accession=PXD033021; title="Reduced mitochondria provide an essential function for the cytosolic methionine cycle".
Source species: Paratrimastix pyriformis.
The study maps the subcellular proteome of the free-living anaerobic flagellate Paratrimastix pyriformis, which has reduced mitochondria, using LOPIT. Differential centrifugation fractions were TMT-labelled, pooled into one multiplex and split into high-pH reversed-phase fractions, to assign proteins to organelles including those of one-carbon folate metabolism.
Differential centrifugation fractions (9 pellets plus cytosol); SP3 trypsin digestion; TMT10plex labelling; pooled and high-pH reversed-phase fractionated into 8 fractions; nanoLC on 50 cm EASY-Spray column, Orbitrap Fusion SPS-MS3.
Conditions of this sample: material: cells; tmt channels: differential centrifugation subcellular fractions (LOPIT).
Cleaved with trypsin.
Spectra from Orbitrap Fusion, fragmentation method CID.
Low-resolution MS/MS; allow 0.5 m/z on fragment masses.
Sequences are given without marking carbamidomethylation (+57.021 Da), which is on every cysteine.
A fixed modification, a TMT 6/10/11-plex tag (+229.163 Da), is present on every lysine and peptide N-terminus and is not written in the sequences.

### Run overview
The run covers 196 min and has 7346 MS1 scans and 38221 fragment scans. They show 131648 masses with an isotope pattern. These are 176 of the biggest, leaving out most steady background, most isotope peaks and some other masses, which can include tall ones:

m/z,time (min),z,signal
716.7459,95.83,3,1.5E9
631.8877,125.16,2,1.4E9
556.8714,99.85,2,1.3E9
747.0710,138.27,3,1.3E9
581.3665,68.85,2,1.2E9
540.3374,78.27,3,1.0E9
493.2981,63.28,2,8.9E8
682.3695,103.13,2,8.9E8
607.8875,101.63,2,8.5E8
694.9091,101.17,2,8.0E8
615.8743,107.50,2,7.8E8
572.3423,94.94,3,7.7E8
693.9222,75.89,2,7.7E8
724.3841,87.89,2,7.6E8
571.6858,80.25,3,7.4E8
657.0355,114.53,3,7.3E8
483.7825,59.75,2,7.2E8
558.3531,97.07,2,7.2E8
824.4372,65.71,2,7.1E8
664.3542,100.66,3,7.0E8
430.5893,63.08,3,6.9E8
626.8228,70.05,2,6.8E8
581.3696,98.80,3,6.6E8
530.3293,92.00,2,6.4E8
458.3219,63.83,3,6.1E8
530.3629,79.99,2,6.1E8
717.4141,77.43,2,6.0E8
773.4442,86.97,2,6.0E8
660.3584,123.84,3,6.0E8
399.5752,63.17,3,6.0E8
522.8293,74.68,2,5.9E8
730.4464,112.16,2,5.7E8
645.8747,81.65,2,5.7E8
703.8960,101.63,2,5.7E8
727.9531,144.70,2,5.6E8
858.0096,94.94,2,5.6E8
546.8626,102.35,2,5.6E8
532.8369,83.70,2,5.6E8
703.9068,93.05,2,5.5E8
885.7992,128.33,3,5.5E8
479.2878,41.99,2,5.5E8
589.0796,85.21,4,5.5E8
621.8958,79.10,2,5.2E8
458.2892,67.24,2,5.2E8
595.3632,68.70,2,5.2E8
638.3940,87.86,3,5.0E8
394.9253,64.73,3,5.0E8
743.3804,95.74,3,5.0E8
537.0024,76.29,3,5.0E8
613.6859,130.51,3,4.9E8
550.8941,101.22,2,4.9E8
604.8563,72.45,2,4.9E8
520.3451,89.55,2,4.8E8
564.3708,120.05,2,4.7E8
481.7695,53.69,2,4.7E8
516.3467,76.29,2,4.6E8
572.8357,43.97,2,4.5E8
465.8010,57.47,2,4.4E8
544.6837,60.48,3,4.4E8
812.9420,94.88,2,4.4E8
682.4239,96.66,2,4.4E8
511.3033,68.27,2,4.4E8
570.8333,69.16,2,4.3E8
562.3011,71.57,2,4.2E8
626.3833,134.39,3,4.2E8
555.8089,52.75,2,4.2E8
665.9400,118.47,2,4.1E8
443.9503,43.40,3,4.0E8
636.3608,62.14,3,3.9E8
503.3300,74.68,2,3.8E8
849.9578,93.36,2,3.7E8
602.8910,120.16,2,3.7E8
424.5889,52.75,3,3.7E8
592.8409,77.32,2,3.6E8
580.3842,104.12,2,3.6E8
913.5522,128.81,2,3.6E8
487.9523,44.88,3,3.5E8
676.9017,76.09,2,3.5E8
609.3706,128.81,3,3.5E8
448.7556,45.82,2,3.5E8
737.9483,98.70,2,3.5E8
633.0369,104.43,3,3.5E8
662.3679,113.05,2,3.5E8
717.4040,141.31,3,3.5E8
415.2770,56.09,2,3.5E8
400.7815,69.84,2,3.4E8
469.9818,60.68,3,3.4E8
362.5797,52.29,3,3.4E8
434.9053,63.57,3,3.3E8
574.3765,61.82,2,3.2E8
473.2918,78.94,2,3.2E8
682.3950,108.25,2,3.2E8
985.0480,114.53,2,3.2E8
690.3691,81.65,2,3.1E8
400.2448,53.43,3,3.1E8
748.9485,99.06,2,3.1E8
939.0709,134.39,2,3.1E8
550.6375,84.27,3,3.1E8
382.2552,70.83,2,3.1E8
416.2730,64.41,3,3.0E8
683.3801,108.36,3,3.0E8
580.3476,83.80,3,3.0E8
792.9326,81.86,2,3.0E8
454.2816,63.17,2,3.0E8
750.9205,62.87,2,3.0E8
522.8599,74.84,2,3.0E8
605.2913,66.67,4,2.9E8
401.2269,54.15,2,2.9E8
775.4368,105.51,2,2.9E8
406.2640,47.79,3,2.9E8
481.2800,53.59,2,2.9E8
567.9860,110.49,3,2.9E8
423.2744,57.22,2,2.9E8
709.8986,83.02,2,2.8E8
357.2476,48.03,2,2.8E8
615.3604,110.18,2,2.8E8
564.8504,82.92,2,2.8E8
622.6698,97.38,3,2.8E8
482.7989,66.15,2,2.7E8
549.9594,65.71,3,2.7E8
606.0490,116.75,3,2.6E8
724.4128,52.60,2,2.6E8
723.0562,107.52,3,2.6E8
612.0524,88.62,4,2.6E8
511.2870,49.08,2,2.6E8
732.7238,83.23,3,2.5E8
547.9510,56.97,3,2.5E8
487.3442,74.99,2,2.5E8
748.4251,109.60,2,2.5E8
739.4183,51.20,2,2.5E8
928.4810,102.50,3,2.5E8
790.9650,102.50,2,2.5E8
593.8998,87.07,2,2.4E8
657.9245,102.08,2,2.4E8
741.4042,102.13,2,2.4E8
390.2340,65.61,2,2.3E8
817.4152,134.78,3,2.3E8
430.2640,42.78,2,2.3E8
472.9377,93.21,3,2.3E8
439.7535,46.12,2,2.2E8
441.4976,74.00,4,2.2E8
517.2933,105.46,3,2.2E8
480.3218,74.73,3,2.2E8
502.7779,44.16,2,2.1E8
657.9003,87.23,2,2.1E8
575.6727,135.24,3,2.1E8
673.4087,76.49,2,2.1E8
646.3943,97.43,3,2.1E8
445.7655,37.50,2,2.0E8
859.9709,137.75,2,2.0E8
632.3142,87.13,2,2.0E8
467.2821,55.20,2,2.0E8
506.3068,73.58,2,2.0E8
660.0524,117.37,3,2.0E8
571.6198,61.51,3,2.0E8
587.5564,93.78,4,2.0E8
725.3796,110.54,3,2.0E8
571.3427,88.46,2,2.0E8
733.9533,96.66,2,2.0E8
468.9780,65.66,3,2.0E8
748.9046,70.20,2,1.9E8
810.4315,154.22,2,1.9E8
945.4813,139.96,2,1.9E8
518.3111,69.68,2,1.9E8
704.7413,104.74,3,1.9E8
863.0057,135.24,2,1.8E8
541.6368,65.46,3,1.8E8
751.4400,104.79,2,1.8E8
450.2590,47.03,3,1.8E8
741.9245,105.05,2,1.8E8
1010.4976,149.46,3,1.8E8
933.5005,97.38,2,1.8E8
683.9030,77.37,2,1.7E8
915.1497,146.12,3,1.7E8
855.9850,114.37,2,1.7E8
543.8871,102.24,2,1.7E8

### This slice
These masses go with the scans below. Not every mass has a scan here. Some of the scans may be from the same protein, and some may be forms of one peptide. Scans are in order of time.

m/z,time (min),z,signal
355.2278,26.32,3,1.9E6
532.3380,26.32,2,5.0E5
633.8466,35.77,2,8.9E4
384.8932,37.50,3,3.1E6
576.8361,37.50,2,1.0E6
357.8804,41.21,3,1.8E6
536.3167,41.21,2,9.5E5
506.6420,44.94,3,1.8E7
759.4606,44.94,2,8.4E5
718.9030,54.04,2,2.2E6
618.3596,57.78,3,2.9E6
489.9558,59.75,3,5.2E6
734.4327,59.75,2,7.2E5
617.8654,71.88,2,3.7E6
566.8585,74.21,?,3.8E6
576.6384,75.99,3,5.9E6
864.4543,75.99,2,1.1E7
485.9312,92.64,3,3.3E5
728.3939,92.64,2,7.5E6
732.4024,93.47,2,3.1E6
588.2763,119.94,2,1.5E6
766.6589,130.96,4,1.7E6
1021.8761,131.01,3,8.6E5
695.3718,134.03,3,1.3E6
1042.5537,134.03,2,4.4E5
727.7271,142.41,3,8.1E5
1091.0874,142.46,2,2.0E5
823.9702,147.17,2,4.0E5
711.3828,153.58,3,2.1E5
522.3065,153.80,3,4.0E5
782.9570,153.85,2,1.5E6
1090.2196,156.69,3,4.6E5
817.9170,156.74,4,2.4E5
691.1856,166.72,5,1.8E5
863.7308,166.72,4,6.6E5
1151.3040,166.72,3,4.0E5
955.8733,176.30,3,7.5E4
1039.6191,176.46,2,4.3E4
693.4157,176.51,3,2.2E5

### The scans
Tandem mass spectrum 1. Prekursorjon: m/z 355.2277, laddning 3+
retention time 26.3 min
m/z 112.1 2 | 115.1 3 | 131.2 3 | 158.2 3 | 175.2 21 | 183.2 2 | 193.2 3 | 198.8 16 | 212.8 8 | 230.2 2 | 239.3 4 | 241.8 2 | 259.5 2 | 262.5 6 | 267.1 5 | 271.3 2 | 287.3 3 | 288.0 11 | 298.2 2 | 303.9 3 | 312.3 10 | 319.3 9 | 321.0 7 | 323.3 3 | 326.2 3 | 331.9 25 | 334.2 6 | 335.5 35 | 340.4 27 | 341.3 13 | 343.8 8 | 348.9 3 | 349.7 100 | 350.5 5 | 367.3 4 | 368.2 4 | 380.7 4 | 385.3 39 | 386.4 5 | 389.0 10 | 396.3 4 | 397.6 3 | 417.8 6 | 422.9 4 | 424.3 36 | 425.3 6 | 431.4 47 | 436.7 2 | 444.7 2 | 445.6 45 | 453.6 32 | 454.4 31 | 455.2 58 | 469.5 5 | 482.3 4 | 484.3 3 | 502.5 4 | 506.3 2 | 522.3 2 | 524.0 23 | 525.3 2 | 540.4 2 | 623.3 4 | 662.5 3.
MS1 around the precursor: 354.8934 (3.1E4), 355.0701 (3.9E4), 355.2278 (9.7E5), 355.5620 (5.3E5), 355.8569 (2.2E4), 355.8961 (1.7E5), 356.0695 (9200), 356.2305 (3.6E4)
Likeliest peptide: GHVRPIR (almost certain)
Protein: peptidylprolyl isomerase (PAPYR_3419, A0ABQ8UMI2)
Identified fragments:
175.2 y1
288.0 y2
385.3 y3
287.3 b1
424.3 b2
212.8 b2^2+
340.4 b4^2+
389.0 b5^2+
445.6 b6^2+
396.3 a2
349.7 prec-H2O^3+
386.4 y3 iso1
425.3 b2 iso1

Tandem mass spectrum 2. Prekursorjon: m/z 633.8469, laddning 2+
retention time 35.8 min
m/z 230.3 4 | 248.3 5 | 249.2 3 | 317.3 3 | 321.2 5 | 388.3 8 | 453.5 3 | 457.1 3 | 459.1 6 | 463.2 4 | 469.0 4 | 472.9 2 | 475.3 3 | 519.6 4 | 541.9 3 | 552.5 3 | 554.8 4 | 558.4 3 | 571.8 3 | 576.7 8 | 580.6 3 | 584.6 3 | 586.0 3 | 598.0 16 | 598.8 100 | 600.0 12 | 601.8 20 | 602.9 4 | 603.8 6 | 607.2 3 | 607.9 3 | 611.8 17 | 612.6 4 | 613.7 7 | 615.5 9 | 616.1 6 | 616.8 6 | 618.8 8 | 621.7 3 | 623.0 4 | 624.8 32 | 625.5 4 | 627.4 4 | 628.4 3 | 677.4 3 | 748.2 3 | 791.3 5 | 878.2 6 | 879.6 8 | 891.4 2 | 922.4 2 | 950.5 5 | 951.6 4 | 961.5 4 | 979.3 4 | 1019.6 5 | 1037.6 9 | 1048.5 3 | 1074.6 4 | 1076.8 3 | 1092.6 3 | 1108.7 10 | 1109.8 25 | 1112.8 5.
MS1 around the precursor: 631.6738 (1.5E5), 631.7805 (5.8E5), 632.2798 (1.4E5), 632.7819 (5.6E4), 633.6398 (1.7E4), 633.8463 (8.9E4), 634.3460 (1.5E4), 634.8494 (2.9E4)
Likeliest peptide: SASTTNSTLR (almost certain)
Protein: Uncharacterized protein (PAPYR_4258, A0ABQ8UMM5)
Identified fragments:
879.6 y8
950.5 y9
317.3 b1
388.3 b2
475.3 b3
677.4 b5
1092.6 b9
558.4 b4-H2O
961.5 b8-H2O
1074.6 b9-H2O
624.8 prec-H2O^2+

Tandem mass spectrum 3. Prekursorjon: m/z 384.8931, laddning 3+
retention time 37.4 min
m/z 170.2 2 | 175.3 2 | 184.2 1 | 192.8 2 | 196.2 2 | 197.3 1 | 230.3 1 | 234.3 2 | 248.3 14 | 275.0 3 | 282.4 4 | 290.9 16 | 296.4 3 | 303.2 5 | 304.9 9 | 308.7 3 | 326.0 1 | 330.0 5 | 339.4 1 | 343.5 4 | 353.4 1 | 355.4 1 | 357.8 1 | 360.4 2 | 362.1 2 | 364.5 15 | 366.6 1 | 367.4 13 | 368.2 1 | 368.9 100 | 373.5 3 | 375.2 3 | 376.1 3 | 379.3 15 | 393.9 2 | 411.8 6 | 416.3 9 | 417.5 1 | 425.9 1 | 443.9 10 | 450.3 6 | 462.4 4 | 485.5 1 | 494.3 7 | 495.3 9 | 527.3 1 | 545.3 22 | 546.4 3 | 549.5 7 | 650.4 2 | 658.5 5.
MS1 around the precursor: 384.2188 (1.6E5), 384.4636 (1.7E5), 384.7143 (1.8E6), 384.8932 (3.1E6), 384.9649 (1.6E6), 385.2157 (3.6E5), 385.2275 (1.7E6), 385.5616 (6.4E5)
Likeliest peptide: HQIEIQR (highly likely)
Protein: WASH complex subunit 4 (PAPYR_618, A0ABQ8UUT7)
Identified fragments:
303.2 y2
416.3 y3
545.3 y4
658.5 y5
367.4 b1
495.3 b2
248.3 b2^2+
304.9 b3^2+
368.9 b4^2+
379.3 prec-H2O^3+
417.5 y3 iso1
546.4 y4 iso1

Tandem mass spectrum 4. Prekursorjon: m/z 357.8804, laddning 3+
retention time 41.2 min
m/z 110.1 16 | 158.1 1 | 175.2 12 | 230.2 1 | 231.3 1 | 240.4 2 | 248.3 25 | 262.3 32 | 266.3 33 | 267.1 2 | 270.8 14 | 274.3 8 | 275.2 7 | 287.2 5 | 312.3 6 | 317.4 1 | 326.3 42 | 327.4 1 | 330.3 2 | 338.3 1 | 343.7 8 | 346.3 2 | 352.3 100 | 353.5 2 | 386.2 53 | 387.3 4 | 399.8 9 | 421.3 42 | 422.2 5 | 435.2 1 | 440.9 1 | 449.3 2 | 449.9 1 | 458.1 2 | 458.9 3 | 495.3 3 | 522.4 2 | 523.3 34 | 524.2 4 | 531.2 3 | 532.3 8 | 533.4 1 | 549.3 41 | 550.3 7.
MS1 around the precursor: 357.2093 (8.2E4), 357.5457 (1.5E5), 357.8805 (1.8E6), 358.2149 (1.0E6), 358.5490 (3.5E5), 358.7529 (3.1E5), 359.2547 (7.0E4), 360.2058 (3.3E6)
Likeliest peptide: GVHQFVR (almost certain)
Protein: WASH complex subunit 4 (PAPYR_618, A0ABQ8UUT7)
Identified fragments:
175.2 y1
274.3 y2
421.3 y3
549.3 y4
343.7 y5^2+
287.2 b1
386.2 b2
523.3 b3
262.3 b3^2+
326.3 b4^2+
399.8 b5^2+
449.3 b6^2+
532.3 y4-NH3
495.3 a3
110.1 imm. H
387.3 b2 iso1
422.2 y3 iso1
524.2 b3 iso1
533.4 y4-NH3 iso1
550.3 y4 iso1

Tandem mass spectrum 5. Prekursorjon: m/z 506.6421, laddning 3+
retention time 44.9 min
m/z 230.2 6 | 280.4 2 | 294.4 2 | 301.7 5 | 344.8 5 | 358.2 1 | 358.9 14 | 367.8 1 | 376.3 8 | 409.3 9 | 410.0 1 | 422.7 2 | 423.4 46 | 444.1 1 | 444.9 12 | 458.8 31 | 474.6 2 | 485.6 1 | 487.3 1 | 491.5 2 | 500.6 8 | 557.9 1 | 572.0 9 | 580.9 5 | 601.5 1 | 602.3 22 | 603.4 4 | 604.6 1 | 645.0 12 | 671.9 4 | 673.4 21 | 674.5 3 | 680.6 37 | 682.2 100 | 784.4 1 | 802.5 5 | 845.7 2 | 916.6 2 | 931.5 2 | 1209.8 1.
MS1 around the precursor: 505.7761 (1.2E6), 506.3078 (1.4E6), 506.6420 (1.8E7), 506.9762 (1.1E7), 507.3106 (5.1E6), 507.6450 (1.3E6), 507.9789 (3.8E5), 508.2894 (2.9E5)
Likeliest peptide: KEEAPEK (almost certain)
Protein: peptidylprolyl isomerase (PAPYR_3419, A0ABQ8UMI2)
Identified fragments:
376.3 y1
602.3 y3
301.7 y3^2+
673.4 y4
802.5 y5
931.5 y6
294.4 b1^2+
358.9 b2^2+
845.7 b3
423.4 b3^2+
916.6 b4
458.8 b4^2+
572.0 b6^2+
500.6 prec-H2O^3+
603.4 y3 iso1
674.5 y4 iso1

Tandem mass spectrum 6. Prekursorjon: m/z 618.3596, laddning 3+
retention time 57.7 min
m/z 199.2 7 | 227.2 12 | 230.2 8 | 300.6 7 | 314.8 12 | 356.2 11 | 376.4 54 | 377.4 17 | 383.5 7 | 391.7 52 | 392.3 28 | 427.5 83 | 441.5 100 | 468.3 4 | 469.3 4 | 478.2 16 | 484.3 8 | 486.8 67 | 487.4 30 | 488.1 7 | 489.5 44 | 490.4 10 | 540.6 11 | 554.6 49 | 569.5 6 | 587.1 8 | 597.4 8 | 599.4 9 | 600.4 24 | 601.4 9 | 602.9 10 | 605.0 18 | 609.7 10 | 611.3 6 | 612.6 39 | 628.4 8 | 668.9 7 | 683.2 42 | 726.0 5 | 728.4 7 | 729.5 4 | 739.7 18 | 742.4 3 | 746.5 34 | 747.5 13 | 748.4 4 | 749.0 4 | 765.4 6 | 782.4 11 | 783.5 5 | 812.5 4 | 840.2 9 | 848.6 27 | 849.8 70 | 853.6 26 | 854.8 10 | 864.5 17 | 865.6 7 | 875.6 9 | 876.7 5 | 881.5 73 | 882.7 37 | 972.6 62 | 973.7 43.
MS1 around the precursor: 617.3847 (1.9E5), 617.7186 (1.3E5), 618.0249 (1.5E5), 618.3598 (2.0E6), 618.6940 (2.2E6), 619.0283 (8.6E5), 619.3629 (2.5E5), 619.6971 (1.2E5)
Likeliest peptide: RQNPGVPEEQLK (almost certain)
Protein: Serine hydroxymethyltransferase (PAPYR_5925, A0ABQ8UKY6)
Identified fragments:
376.4 y1
489.5 y2
746.5 y4
875.6 y5
972.6 y6
486.8 y6^2+
628.4 b3
314.8 b3^2+
782.4 b5
391.7 b5^2+
881.5 b6
441.5 b6^2+
554.6 b8^2+
683.2 b10^2+
739.7 b11^2+
599.4 y3-H2O
728.4 y4-H2O
765.4 b5-NH3
600.4 a3 or y3-NH3
612.6 prec-H2O^3+
377.4 y1 iso1
490.4 y2 iso1
747.5 y4 iso1
783.5 b5 iso1
876.7 y5 iso1
882.7 b6 iso1
973.7 y6 iso1

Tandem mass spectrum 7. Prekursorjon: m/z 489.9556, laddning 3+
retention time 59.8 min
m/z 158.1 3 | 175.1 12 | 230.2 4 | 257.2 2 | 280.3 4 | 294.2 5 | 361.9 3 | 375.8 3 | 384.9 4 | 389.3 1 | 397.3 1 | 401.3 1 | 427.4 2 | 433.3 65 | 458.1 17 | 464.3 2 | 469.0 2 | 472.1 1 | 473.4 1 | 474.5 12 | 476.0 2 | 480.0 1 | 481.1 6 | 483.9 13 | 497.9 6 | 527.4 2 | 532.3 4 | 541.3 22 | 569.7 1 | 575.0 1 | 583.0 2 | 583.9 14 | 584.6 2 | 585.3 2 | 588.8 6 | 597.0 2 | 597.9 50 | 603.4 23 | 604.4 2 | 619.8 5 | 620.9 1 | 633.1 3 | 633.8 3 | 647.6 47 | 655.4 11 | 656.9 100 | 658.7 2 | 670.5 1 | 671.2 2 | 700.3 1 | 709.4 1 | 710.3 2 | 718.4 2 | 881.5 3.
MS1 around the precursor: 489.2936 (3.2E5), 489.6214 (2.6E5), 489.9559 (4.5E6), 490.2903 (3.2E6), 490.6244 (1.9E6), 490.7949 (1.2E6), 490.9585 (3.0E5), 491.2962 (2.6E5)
Likeliest peptide: KYDESLVR (highly likely)
Protein: peptidylprolyl isomerase (PAPYR_3419, A0ABQ8UMI2)
Identified fragments:
175.1 y1
474.5 y4
603.4 y5
881.5 y7
294.2 b1^2+
375.8 b2^2+
433.3 b3^2+
497.9 b4^2+
541.3 b5^2+
597.9 b6^2+
647.6 b7^2+
158.1 y1-NH3
585.3 y5-H2O
532.3 b5-H2O^2+
588.8 b6-H2O^2+
483.9 prec-H2O^3+
604.4 y5 iso1

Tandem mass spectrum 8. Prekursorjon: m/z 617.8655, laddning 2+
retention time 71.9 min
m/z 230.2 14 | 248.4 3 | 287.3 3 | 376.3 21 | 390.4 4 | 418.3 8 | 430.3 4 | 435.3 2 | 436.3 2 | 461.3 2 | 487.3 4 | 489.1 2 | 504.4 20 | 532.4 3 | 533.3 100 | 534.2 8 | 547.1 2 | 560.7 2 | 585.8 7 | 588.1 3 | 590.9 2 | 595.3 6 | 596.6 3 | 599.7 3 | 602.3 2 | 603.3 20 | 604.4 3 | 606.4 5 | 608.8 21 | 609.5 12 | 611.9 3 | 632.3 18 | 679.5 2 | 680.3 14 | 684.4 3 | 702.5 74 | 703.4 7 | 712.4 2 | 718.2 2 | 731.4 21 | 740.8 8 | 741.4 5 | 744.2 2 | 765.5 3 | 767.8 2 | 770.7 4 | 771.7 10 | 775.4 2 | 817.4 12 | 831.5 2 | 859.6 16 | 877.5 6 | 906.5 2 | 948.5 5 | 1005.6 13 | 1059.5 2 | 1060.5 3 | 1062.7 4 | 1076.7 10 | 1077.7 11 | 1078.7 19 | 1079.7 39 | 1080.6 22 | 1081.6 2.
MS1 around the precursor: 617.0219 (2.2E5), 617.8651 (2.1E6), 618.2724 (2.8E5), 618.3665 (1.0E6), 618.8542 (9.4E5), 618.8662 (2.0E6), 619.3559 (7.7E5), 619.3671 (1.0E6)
Likeliest peptide: GMDVVQK (almost certain)
Protein: peptidylprolyl isomerase (PAPYR_3419, A0ABQ8UMI2)
Identified fragments:
376.3 y1
504.4 y2
603.3 y3
702.5 y4
817.4 y5
948.5 y6
287.3 b1
418.3 b2
533.3 b3
632.3 b4
731.4 b5
859.6 b6
487.3 y2-NH3
390.4 a2
831.5 a6
608.8 prec-H2O^2+
534.2 b3 iso1

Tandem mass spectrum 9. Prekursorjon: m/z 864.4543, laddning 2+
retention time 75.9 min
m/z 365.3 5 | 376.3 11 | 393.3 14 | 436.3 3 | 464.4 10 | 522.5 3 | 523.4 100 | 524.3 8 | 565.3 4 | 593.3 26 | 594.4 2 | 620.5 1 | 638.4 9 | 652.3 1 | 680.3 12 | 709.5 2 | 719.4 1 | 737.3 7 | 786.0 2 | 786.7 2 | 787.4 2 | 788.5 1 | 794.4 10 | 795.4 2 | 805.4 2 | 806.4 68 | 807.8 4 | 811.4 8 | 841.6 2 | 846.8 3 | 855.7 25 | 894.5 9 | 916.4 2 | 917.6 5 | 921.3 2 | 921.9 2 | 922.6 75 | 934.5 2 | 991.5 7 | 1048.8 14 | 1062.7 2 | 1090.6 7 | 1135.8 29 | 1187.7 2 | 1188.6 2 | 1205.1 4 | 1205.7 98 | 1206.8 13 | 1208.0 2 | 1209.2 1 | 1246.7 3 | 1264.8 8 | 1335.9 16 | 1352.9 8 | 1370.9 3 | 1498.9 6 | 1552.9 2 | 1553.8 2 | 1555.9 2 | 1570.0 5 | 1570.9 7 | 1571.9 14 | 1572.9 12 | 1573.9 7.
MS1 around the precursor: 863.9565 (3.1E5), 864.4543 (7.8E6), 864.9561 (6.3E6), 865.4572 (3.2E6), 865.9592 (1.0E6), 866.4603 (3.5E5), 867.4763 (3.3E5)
Likeliest peptide: YAESGGQPADFK (almost certain)
Protein: RNA-binding protein BRN1 (PAPYR_11762, A0ABQ8U4S7)
Identified fragments:
376.3 y1
523.4 y2
638.4 y3
806.4 y5
934.5 y6
1048.8 y8
1135.8 y9
1264.8 y10
1335.9 y11
393.3 b1
464.4 b2
593.3 b3
680.3 b4
737.3 b5
794.4 b6
922.6 b7
1090.6 b9
1205.7 b10
1352.9 b11
917.6 y6-NH3
1246.7 y10-H2O
719.4 b5-H2O
1187.7 b10-H2O
1188.6 b10-NH3
365.3 a1
436.3 a2
565.3 a3
894.5 a7
855.7 prec-H2O^2+
524.3 y2 iso1
594.4 b3 iso1
795.4 b6 iso1
1206.8 b10 iso1

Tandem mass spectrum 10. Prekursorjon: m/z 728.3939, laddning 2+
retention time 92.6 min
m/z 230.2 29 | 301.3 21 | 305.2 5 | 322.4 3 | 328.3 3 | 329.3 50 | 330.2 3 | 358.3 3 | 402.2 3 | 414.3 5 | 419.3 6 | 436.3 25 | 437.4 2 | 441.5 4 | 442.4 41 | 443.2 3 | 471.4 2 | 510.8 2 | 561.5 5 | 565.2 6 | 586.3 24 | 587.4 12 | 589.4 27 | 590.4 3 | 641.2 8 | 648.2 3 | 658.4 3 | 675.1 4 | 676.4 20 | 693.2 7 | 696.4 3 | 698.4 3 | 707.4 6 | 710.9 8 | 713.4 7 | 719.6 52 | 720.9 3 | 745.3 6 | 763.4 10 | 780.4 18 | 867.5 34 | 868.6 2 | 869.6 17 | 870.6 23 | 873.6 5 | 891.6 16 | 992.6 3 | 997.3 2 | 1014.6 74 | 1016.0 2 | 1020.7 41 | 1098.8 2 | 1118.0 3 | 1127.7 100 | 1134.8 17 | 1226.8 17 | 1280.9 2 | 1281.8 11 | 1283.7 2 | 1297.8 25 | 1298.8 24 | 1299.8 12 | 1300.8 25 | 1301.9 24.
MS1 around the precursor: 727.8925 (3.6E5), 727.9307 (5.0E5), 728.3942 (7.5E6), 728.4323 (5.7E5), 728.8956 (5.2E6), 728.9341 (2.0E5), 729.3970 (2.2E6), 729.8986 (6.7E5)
Likeliest peptide: VIFSSQENFR (almost certain)
Protein: Long chain acyl-CoA synthetase 7 (PAPYR_4193, A0ABQ8UP42)
Identified fragments:
322.4 y2
436.3 y3
565.2 y4
780.4 y6
867.5 y7
1014.6 y8
1127.7 y9
329.3 b1
442.4 b2
589.4 b3
676.4 b4
891.6 b6
1020.7 b7
1134.8 b8
1281.8 b9
305.2 y2-NH3
419.3 y3-NH3
658.4 b4-H2O
873.6 b6-H2O
301.3 a1
414.3 a2
561.5 a3
992.6 a7
763.4 y6-NH3 or b5
719.6 prec-H2O^2+
437.4 y3 iso1
443.2 b2 iso1
590.4 b3 iso1
868.6 y7 iso1

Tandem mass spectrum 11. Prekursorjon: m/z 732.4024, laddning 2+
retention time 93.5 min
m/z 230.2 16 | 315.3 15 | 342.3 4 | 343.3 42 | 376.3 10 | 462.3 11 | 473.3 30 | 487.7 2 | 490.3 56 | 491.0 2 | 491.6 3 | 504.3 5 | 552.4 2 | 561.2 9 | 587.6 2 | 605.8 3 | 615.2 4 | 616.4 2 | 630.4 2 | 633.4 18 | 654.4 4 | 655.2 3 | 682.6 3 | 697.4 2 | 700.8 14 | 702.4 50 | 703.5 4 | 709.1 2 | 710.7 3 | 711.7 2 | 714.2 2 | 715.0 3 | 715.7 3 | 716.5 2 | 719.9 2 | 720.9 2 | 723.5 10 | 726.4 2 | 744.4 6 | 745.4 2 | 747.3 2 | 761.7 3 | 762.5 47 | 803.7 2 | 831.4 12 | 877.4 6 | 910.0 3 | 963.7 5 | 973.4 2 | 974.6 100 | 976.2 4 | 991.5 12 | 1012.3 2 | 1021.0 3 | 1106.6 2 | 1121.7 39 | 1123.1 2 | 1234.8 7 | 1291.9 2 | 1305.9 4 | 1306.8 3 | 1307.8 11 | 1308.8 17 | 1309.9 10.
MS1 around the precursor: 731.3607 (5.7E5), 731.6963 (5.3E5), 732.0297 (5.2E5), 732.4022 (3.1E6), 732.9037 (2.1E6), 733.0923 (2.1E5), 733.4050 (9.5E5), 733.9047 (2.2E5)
Likeliest peptide: LFPDECPK (almost certain)
Protein: peptidylprolyl isomerase (PAPYR_3419, A0ABQ8UMI2)
Identified fragments:
376.3 y1
473.3 y2
633.4 y3
762.5 y4
877.4 y5
974.6 y6
1121.7 y7
561.2 y7^2+
343.3 b1
490.3 b2
702.4 b4
831.4 b5
991.5 b6
744.4 y4-H2O
315.3 a1
462.3 a2
723.5 prec-H2O^2+
703.5 b4 iso1

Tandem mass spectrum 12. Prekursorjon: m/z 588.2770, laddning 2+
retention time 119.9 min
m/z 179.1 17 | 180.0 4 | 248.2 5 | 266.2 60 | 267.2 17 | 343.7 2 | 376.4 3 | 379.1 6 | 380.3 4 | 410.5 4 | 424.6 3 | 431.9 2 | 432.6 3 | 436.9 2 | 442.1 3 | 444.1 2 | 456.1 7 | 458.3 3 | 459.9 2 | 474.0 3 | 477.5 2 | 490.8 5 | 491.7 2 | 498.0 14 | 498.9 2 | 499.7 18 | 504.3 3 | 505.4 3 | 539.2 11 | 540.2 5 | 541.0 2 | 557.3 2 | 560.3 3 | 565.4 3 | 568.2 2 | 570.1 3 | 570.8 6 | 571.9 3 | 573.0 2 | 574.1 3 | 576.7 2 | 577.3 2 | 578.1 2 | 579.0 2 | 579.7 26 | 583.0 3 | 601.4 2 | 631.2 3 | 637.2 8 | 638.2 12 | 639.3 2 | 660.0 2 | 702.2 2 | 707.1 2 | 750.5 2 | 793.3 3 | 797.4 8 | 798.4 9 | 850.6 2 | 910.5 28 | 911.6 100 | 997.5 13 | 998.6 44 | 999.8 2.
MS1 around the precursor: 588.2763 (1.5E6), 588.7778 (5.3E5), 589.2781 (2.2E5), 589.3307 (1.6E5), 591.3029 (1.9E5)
Likeliest peptide: MLYCISC (highly likely)
Protein: peptidylprolyl isomerase (PAPYR_3419, A0ABQ8UMI2)
Identified fragments:
179.1 y1
266.2 y2
379.1 y3
539.2 y4
702.2 y5
797.4 b4
910.5 b5
997.5 b6
248.2 y2-H2O
540.2 y4 iso1

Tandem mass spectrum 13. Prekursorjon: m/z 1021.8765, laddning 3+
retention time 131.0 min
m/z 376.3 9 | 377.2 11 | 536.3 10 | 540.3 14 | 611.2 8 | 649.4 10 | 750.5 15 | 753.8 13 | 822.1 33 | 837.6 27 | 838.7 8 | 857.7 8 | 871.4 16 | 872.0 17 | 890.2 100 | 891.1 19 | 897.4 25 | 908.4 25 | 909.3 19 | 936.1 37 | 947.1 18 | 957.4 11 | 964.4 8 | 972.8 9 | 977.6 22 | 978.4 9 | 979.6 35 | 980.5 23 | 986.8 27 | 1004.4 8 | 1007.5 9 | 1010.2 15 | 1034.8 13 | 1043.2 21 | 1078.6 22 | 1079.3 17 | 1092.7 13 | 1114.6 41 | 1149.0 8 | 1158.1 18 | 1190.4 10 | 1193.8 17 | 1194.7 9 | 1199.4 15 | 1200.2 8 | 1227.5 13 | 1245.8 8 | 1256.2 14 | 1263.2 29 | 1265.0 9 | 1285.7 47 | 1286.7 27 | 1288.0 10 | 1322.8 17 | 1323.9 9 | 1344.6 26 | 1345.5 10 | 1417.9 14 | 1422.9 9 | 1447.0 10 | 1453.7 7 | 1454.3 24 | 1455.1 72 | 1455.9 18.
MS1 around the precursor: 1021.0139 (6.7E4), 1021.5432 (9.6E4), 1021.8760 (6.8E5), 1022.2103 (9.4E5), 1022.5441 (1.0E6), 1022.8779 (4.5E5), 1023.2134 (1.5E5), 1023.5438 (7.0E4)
Likeliest peptide: FYAGCENVDKVETIAASTLCK (almost certain)
Protein: Serine hydroxymethyltransferase (PAPYR_5925, A0ABQ8UKY6)
Identified fragments:
376.3 y1
536.3 y2
649.4 y3
750.5 y4
837.6 y5
979.6 y7
1092.7 y8
1193.8 y9
1322.8 y10
890.2 y12^2+
1227.5 y18^2+
377.2 b1
540.3 b2
611.2 b3
957.4 b6
1285.7 b9
822.1 b10^2+
871.4 b11^2+
936.1 b12^2+
986.8 b13^2+
1043.2 b14^2+
1078.6 b15^2+
1114.6 b16^2+
1265.0 b19^2+
977.6 b13-H2O^2+
1344.6 y20^2+ or b20^2+
838.7 y5 iso1
980.5 y7 iso1
1194.7 y9 iso1
1286.7 b9 iso1
1323.9 y10 iso1

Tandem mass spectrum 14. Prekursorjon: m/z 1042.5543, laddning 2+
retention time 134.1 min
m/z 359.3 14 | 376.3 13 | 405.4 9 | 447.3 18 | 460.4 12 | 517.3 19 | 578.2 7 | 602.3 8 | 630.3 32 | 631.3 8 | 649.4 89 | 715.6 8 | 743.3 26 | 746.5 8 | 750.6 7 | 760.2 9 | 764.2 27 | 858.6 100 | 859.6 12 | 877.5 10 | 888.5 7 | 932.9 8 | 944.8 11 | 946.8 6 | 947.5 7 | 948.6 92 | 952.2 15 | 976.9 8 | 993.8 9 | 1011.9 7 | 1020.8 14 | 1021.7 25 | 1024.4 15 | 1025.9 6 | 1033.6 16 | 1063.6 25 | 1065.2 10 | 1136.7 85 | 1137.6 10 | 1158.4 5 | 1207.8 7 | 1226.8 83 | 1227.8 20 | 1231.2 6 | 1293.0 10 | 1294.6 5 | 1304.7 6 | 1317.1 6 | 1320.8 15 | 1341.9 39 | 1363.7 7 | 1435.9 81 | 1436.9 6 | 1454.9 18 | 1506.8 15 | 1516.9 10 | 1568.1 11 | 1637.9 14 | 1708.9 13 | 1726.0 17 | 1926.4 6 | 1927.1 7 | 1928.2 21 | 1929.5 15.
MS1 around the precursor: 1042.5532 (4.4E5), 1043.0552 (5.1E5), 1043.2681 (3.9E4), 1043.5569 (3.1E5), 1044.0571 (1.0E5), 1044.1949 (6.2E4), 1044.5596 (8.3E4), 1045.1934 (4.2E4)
Likeliest peptide: ETGLLDYDAIDAMAK (almost certain)
Protein: Serine hydroxymethyltransferase (PAPYR_5925, A0ABQ8UKY6)
Identified fragments:
376.3 y1
447.3 y2
578.2 y3
649.4 y4
877.5 y6
948.6 y7
1063.6 y8
1226.8 y9
1341.9 y10
1454.9 y11
1568.1 y12
1726.0 y14
359.3 b1
460.4 b2
517.3 b3
630.3 b4
743.3 b5
858.6 b6
1021.7 b7
1136.7 b8
1207.8 b9
1320.8 b10
1435.9 b11
1506.8 b12
1637.9 b13
1708.9 b14
746.5 y5-H2O
602.3 a4
715.6 a5
1033.6 prec-H2O^2+
631.3 b4 iso1
859.6 b6 iso1
1137.6 b8 iso1
1227.8 y9 iso1

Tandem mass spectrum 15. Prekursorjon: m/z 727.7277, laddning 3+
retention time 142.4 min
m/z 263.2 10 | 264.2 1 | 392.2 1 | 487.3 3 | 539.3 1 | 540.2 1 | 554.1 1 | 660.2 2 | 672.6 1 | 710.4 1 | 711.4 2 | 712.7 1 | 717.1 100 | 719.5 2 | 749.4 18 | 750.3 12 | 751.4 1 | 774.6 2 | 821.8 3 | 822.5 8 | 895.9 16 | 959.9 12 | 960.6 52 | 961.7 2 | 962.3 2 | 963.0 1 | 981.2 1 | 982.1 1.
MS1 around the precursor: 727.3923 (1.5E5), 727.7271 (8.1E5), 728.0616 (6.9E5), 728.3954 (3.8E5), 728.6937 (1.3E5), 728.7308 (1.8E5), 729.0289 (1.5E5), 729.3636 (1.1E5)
Likeliest peptide: QMTEQDLKPIFEPF (almost certain)
Protein: RNA-binding protein BRN1 (PAPYR_11762, A0ABQ8U4S7)
Identified fragments:
263.2 y2
749.4 y6
717.1 b8^2+
822.5 b10^2+
895.9 b11^2+
959.9 b12^2+

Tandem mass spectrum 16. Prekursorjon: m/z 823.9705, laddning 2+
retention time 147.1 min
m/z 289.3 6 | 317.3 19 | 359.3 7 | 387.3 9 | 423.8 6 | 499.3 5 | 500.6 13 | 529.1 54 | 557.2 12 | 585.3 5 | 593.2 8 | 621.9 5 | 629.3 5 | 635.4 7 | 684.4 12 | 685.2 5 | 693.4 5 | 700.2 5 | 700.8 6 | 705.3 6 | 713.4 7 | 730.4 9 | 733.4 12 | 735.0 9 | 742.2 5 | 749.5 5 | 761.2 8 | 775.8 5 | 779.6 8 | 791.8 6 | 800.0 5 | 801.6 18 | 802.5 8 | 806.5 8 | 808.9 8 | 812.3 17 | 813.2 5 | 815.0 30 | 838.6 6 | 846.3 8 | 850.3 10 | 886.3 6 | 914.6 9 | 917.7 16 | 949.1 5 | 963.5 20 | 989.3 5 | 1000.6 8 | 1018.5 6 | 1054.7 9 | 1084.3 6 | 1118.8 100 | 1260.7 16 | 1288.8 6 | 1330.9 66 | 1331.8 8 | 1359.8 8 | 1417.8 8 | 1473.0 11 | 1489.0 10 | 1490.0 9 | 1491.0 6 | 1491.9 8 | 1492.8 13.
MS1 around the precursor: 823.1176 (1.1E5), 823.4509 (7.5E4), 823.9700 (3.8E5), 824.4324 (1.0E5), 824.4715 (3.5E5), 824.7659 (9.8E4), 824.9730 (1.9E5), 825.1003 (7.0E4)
Likeliest peptide: SPDGFLATLEVLR (almost certain)
Protein: NAD-dependent protein deacetylase sir-2.1 (PAPYR_2823, A0ABQ8UUC6)
Identified fragments:
387.3 y3
730.4 y6
801.6 y7
914.6 y8
1118.8 y10
1330.9 y12
317.3 b1
529.1 b3
733.4 b5
917.7 b7
1018.5 b8
1260.7 b10
1359.8 b11
1473.0 b12
499.3 y4-NH3
713.4 y6-NH3
1000.6 b8-H2O
289.3 a1
815.0 prec-H2O^2+
802.5 y7 iso1
1331.8 y12 iso1

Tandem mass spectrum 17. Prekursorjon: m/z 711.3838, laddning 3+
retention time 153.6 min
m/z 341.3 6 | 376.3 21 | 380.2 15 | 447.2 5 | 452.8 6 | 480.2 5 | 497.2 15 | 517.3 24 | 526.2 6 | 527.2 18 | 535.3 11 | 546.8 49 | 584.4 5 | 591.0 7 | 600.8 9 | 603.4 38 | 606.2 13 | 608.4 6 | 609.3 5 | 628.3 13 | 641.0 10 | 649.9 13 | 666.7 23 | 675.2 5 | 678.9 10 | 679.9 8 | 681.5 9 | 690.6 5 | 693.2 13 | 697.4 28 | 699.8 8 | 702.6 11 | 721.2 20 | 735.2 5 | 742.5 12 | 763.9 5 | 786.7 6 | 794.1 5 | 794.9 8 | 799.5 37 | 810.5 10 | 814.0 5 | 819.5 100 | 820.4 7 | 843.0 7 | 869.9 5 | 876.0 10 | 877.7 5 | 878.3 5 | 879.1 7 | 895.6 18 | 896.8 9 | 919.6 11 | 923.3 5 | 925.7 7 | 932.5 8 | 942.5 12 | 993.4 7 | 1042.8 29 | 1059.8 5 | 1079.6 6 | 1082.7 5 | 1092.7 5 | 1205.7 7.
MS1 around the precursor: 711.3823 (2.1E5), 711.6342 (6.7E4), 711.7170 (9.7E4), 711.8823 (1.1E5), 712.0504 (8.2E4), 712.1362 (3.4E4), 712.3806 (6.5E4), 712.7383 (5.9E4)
Likeliest peptide: none found

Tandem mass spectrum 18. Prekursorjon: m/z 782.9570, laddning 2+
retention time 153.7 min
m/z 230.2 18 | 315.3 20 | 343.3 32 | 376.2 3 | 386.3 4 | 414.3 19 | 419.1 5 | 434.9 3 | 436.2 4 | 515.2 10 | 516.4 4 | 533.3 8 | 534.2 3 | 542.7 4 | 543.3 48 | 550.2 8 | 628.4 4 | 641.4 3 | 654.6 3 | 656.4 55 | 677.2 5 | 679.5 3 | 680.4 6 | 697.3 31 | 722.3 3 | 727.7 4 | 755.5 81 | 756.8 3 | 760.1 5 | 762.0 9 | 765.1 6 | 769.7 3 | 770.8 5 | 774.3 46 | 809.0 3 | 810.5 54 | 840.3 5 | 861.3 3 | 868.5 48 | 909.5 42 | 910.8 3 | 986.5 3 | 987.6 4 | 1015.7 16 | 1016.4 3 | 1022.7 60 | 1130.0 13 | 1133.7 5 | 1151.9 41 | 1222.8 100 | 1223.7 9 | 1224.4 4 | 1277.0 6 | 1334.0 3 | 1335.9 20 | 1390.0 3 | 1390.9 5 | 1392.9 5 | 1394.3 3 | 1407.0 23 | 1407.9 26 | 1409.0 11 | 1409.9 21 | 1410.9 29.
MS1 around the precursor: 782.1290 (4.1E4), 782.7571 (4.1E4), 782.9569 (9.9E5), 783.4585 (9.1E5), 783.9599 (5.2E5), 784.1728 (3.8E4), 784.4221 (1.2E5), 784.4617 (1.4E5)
Likeliest peptide: IAELVIFNFGGR (almost certain)
Protein: Long chain acyl-CoA synthetase 7 (PAPYR_4193, A0ABQ8UP42)
Identified fragments:
436.2 y4
550.2 y5
697.3 y6
810.5 y7
909.5 y8
1022.7 y9
1151.9 y10
1222.8 y11
343.3 b1
414.3 b2
543.3 b3
656.4 b4
755.5 b5
868.5 b6
1015.7 b7
1390.9 b11
533.3 y5-NH3
680.4 y6-NH3
1133.7 y10-H2O
315.3 a1
386.3 a2
515.2 a3
628.4 a4
727.7 a5
774.3 prec-H2O^2+
534.2 y5-NH3 iso1
1223.7 y11 iso1

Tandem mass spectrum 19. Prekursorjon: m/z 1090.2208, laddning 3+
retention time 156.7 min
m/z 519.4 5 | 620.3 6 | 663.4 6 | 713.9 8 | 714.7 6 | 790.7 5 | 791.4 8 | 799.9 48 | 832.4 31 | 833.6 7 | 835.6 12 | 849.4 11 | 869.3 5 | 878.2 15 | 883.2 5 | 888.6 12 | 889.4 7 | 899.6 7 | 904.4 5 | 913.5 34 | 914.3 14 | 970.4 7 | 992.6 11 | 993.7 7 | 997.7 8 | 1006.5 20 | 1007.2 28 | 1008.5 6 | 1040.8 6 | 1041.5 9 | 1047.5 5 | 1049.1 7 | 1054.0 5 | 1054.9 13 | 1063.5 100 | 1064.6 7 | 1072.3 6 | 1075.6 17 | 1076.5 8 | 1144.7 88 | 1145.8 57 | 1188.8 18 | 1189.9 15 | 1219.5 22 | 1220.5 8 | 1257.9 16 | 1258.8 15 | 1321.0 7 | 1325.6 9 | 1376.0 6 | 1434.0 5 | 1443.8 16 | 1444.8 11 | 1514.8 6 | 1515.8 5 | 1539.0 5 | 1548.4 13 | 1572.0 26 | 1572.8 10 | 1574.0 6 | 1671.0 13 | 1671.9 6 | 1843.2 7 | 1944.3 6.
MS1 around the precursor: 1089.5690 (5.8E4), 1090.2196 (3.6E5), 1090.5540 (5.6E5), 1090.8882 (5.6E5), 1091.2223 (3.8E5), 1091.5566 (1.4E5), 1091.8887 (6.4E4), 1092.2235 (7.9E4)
Likeliest peptide: AAFTPDGWLHTGDVGAWLPCGSLQVIDR (almost certain)
Protein: Long chain acyl-CoA synthetase 7 (PAPYR_4193, A0ABQ8UP42)
Identified fragments:
1144.7 y10
1257.9 y11
1443.8 y12
1514.8 y13
1572.0 y14
1671.0 y15
1041.5 y19^2+
1219.5 y22^2+
519.4 b3
620.3 b4
832.4 b6
1075.6 b8
1188.8 b9
663.4 b10^2+
799.9 b13^2+
849.4 b14^2+
878.2 b15^2+
913.5 b16^2+
1006.5 b17^2+
1063.5 b18^2+
1434.0 b25^2+
997.7 b17-H2O^2+
1539.0 b27-H2O^2+
1325.6 y24^2+ or b10
833.6 b6 iso1
1076.5 b8 iso1
1145.8 y10 iso1
1189.9 b9 iso1
1258.8 y11 iso1
1444.8 y12 iso1
1515.8 y13 iso1
1572.8 y14 iso1
1671.9 y15 iso1

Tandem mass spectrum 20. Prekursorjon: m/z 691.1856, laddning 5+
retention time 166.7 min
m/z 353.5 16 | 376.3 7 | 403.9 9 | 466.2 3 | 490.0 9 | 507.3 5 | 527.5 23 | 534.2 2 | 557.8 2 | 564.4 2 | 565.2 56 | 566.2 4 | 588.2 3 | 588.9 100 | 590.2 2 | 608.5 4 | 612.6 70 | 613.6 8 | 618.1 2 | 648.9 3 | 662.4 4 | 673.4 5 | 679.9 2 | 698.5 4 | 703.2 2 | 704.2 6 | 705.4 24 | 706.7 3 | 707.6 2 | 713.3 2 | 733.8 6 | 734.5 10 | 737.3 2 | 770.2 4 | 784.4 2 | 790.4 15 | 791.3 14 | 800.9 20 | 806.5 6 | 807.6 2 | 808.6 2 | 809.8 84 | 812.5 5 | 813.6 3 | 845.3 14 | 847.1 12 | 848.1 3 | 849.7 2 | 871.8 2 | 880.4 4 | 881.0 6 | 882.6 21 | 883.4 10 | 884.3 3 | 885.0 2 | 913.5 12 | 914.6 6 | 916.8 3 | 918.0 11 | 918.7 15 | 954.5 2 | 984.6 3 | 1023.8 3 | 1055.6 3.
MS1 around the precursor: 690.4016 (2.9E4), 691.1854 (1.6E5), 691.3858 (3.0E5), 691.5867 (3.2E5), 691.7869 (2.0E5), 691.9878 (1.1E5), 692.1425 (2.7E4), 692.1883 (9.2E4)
Likeliest peptide: LNHYEIPEAVALLAAPIPEEFVTPTMK (almost certain)
Protein: Long chain acyl-CoA synthetase 7 (PAPYR_4193, A0ABQ8UP42)
Identified fragments:
376.3 y1
507.3 y2
608.5 y3
705.4 y4
353.5 y4^2+
806.5 y5
403.9 y5^2+
809.8 y12^2+
845.3 y13^2+
880.4 y14^2+
648.9 b9^2+
790.4 b12^2+
847.1 b13^2+
882.6 b14^2+
918.0 b15^2+
807.6 y5 iso1

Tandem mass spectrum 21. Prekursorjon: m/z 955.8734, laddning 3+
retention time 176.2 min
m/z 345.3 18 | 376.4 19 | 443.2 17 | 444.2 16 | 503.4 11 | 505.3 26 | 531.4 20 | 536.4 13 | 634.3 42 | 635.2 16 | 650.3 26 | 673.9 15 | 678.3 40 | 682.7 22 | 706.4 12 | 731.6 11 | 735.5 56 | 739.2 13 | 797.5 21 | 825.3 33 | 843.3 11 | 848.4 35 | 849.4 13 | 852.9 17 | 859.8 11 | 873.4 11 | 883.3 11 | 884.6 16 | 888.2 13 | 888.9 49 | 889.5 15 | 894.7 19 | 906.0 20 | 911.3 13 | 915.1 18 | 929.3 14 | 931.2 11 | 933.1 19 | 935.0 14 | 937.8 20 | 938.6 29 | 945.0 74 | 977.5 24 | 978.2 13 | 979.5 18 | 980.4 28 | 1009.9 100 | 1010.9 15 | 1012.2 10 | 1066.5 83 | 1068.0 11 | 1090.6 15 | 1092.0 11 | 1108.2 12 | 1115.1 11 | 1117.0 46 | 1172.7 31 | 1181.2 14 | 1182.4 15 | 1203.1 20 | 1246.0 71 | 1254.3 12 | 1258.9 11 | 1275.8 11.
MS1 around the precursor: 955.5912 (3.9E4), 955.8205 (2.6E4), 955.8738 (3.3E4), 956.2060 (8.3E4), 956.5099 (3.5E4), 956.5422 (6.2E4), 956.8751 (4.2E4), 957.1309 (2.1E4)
Likeliest peptide: LLHSDALPWTILDAIELTEEK (almost certain)
Protein: Long chain acyl-CoA synthetase 7 (PAPYR_4193, A0ABQ8UP42)
Identified fragments:
376.4 y1
505.3 y2
634.3 y3
735.5 y4
848.4 y5
977.5 y6
1090.6 y7
979.5 b7
682.7 b10^2+
739.2 b11^2+
852.9 b13^2+
888.9 b14^2+
945.0 b15^2+
1009.9 b16^2+
1066.5 b17^2+
1117.0 b18^2+
1181.2 b19^2+
1246.0 b20^2+
635.2 y3 iso1
849.4 y5 iso1

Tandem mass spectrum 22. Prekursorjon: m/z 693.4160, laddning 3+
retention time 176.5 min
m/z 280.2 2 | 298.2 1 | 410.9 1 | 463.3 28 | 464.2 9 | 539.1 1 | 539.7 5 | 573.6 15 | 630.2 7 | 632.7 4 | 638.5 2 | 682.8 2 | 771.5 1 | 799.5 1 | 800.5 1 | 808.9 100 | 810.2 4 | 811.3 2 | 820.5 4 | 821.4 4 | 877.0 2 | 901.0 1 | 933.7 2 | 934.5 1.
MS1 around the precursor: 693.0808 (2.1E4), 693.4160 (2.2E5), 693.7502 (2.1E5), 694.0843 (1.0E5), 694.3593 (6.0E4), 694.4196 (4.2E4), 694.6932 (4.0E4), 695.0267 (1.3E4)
Likeliest peptide: ELIADLNFLKPSLF (highly likely)
Protein: Long chain acyl-CoA synthetase 7 (PAPYR_4193, A0ABQ8UP42)
Identified fragments:
463.3 y4
820.5 y5
933.7 y6
573.6 b8^2+
630.2 b9^2+
808.9 b10^2+
464.2 y4 iso1
934.5 y6 iso1

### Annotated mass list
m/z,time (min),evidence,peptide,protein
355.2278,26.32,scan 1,GHVRPIR,peptidylprolyl isomerase (A0ABQ8UMI2)
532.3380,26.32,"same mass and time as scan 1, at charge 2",GHVRPIR,peptidylprolyl isomerase (A0ABQ8UMI2)
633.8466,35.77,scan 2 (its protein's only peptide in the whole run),SASTTNSTLR,Uncharacterized protein (A0ABQ8UMM5) (rests on one peptide)
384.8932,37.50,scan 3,HQIEIQR,WASH complex subunit 4 (A0ABQ8UUT7)
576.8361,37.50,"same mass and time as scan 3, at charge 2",HQIEIQR,WASH complex subunit 4 (A0ABQ8UUT7)
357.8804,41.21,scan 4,GVHQFVR,WASH complex subunit 4 (A0ABQ8UUT7)
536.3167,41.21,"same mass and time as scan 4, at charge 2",GVHQFVR,WASH complex subunit 4 (A0ABQ8UUT7)
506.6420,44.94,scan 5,KEEAPEK,peptidylprolyl isomerase (A0ABQ8UMI2)
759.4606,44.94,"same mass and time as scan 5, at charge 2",KEEAPEK,peptidylprolyl isomerase (A0ABQ8UMI2)
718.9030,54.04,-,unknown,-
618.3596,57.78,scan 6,RQNPGVPEEQLK,Serine hydroxymethyltransferase (A0ABQ8UKY6)
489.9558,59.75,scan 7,KYDESLVR,peptidylprolyl isomerase (A0ABQ8UMI2)
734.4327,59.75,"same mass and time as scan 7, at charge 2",KYDESLVR,peptidylprolyl isomerase (A0ABQ8UMI2)
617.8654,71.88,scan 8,GMDVVQK,peptidylprolyl isomerase (A0ABQ8UMI2)
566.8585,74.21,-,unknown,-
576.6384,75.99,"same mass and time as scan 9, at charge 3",YAESGGQPADFK,RNA-binding protein BRN1 (A0ABQ8U4S7)
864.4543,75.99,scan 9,YAESGGQPADFK,RNA-binding protein BRN1 (A0ABQ8U4S7)
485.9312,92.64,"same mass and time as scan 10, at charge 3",VIFSSQENFR,Long chain acyl-CoA synthetase 7 (A0ABQ8UP42)
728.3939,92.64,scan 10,VIFSSQENFR,Long chain acyl-CoA synthetase 7 (A0ABQ8UP42)
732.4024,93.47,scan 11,LFPDECPK,peptidylprolyl isomerase (A0ABQ8UMI2)
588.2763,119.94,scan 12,MLYCISC,peptidylprolyl isomerase (A0ABQ8UMI2)
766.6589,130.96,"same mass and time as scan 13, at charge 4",FYAGCENVDKVETIAASTLCK,Serine hydroxymethyltransferase (A0ABQ8UKY6)
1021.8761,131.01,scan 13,FYAGCENVDKVETIAASTLCK,Serine hydroxymethyltransferase (A0ABQ8UKY6)
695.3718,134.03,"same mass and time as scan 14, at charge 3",ETGLLDYDAIDAMAK,Serine hydroxymethyltransferase (A0ABQ8UKY6)
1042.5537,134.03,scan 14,ETGLLDYDAIDAMAK,Serine hydroxymethyltransferase (A0ABQ8UKY6)
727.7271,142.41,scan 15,QMTEQDLKPIFEPF,RNA-binding protein BRN1 (A0ABQ8U4S7)
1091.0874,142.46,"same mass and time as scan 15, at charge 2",QMTEQDLKPIFEPF,RNA-binding protein BRN1 (A0ABQ8U4S7)
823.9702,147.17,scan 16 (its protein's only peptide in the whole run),SPDGFLATLEVLR,NAD-dependent protein deacetylase sir-2.1 (A0ABQ8UUC6) (rests on one peptide)
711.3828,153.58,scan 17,unknown,-
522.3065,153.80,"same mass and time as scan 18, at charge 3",IAELVIFNFGGR,Long chain acyl-CoA synthetase 7 (A0ABQ8UP42)
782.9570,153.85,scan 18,IAELVIFNFGGR,Long chain acyl-CoA synthetase 7 (A0ABQ8UP42)
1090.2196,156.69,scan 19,AAFTPDGWLHTGDVGAWLPCGSLQVIDR,Long chain acyl-CoA synthetase 7 (A0ABQ8UP42)
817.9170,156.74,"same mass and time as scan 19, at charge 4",AAFTPDGWLHTGDVGAWLPCGSLQVIDR,Long chain acyl-CoA synthetase 7 (A0ABQ8UP42)
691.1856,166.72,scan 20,LNHYEIPEAVALLAAPIPEEFVTPTMK,Long chain acyl-CoA synthetase 7 (A0ABQ8UP42)
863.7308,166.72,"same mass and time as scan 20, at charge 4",LNHYEIPEAVALLAAPIPEEFVTPTMK,Long chain acyl-CoA synthetase 7 (A0ABQ8UP42)
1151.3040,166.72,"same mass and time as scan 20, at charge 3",LNHYEIPEAVALLAAPIPEEFVTPTMK,Long chain acyl-CoA synthetase 7 (A0ABQ8UP42)
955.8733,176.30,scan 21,LLHSDALPWTILDAIELTEEK,Long chain acyl-CoA synthetase 7 (A0ABQ8UP42)
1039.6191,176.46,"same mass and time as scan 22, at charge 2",ELIADLNFLKPSLF,Long chain acyl-CoA synthetase 7 (A0ABQ8UP42)
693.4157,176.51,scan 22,ELIADLNFLKPSLF,Long chain acyl-CoA synthetase 7 (A0ABQ8UP42)

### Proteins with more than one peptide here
- Scans 1, 5, 7, 8, 11 and 12: 6 peptides of peptidylprolyl isomerase (PAPYR_3419, A0ABQ8UMI2). These scans cover residues 364-371, 550-557, 658-664, 766-772, 821-827 and 867-873 of its 893 residues.
- Scans 3 and 4: 2 peptides of WASH complex subunit 4 (PAPYR_618, A0ABQ8UUT7). These scans cover residues 139-145 and 796-802 of its 1177 residues.
- Scans 6, 13 and 14: 3 peptides of Serine hydroxymethyltransferase (PAPYR_5925, A0ABQ8UKY6). These scans cover residues 98-118, 159-170 and 228-242 of its 539 residues.
- Scans 9 and 15: 2 peptides of RNA-binding protein BRN1 (PAPYR_11762, A0ABQ8U4S7). These scans cover residues 21-34 and 89-100 of its 453 residues.
- Scans 10, 18, 19, 20, 21 and 22: 6 peptides of Long chain acyl-CoA synthetase 7 (PAPYR_4193, A0ABQ8UP42). These scans cover residues 91-111, 384-393, 592-603, 613-626, 790-817 and 912-938 of its 972 residues.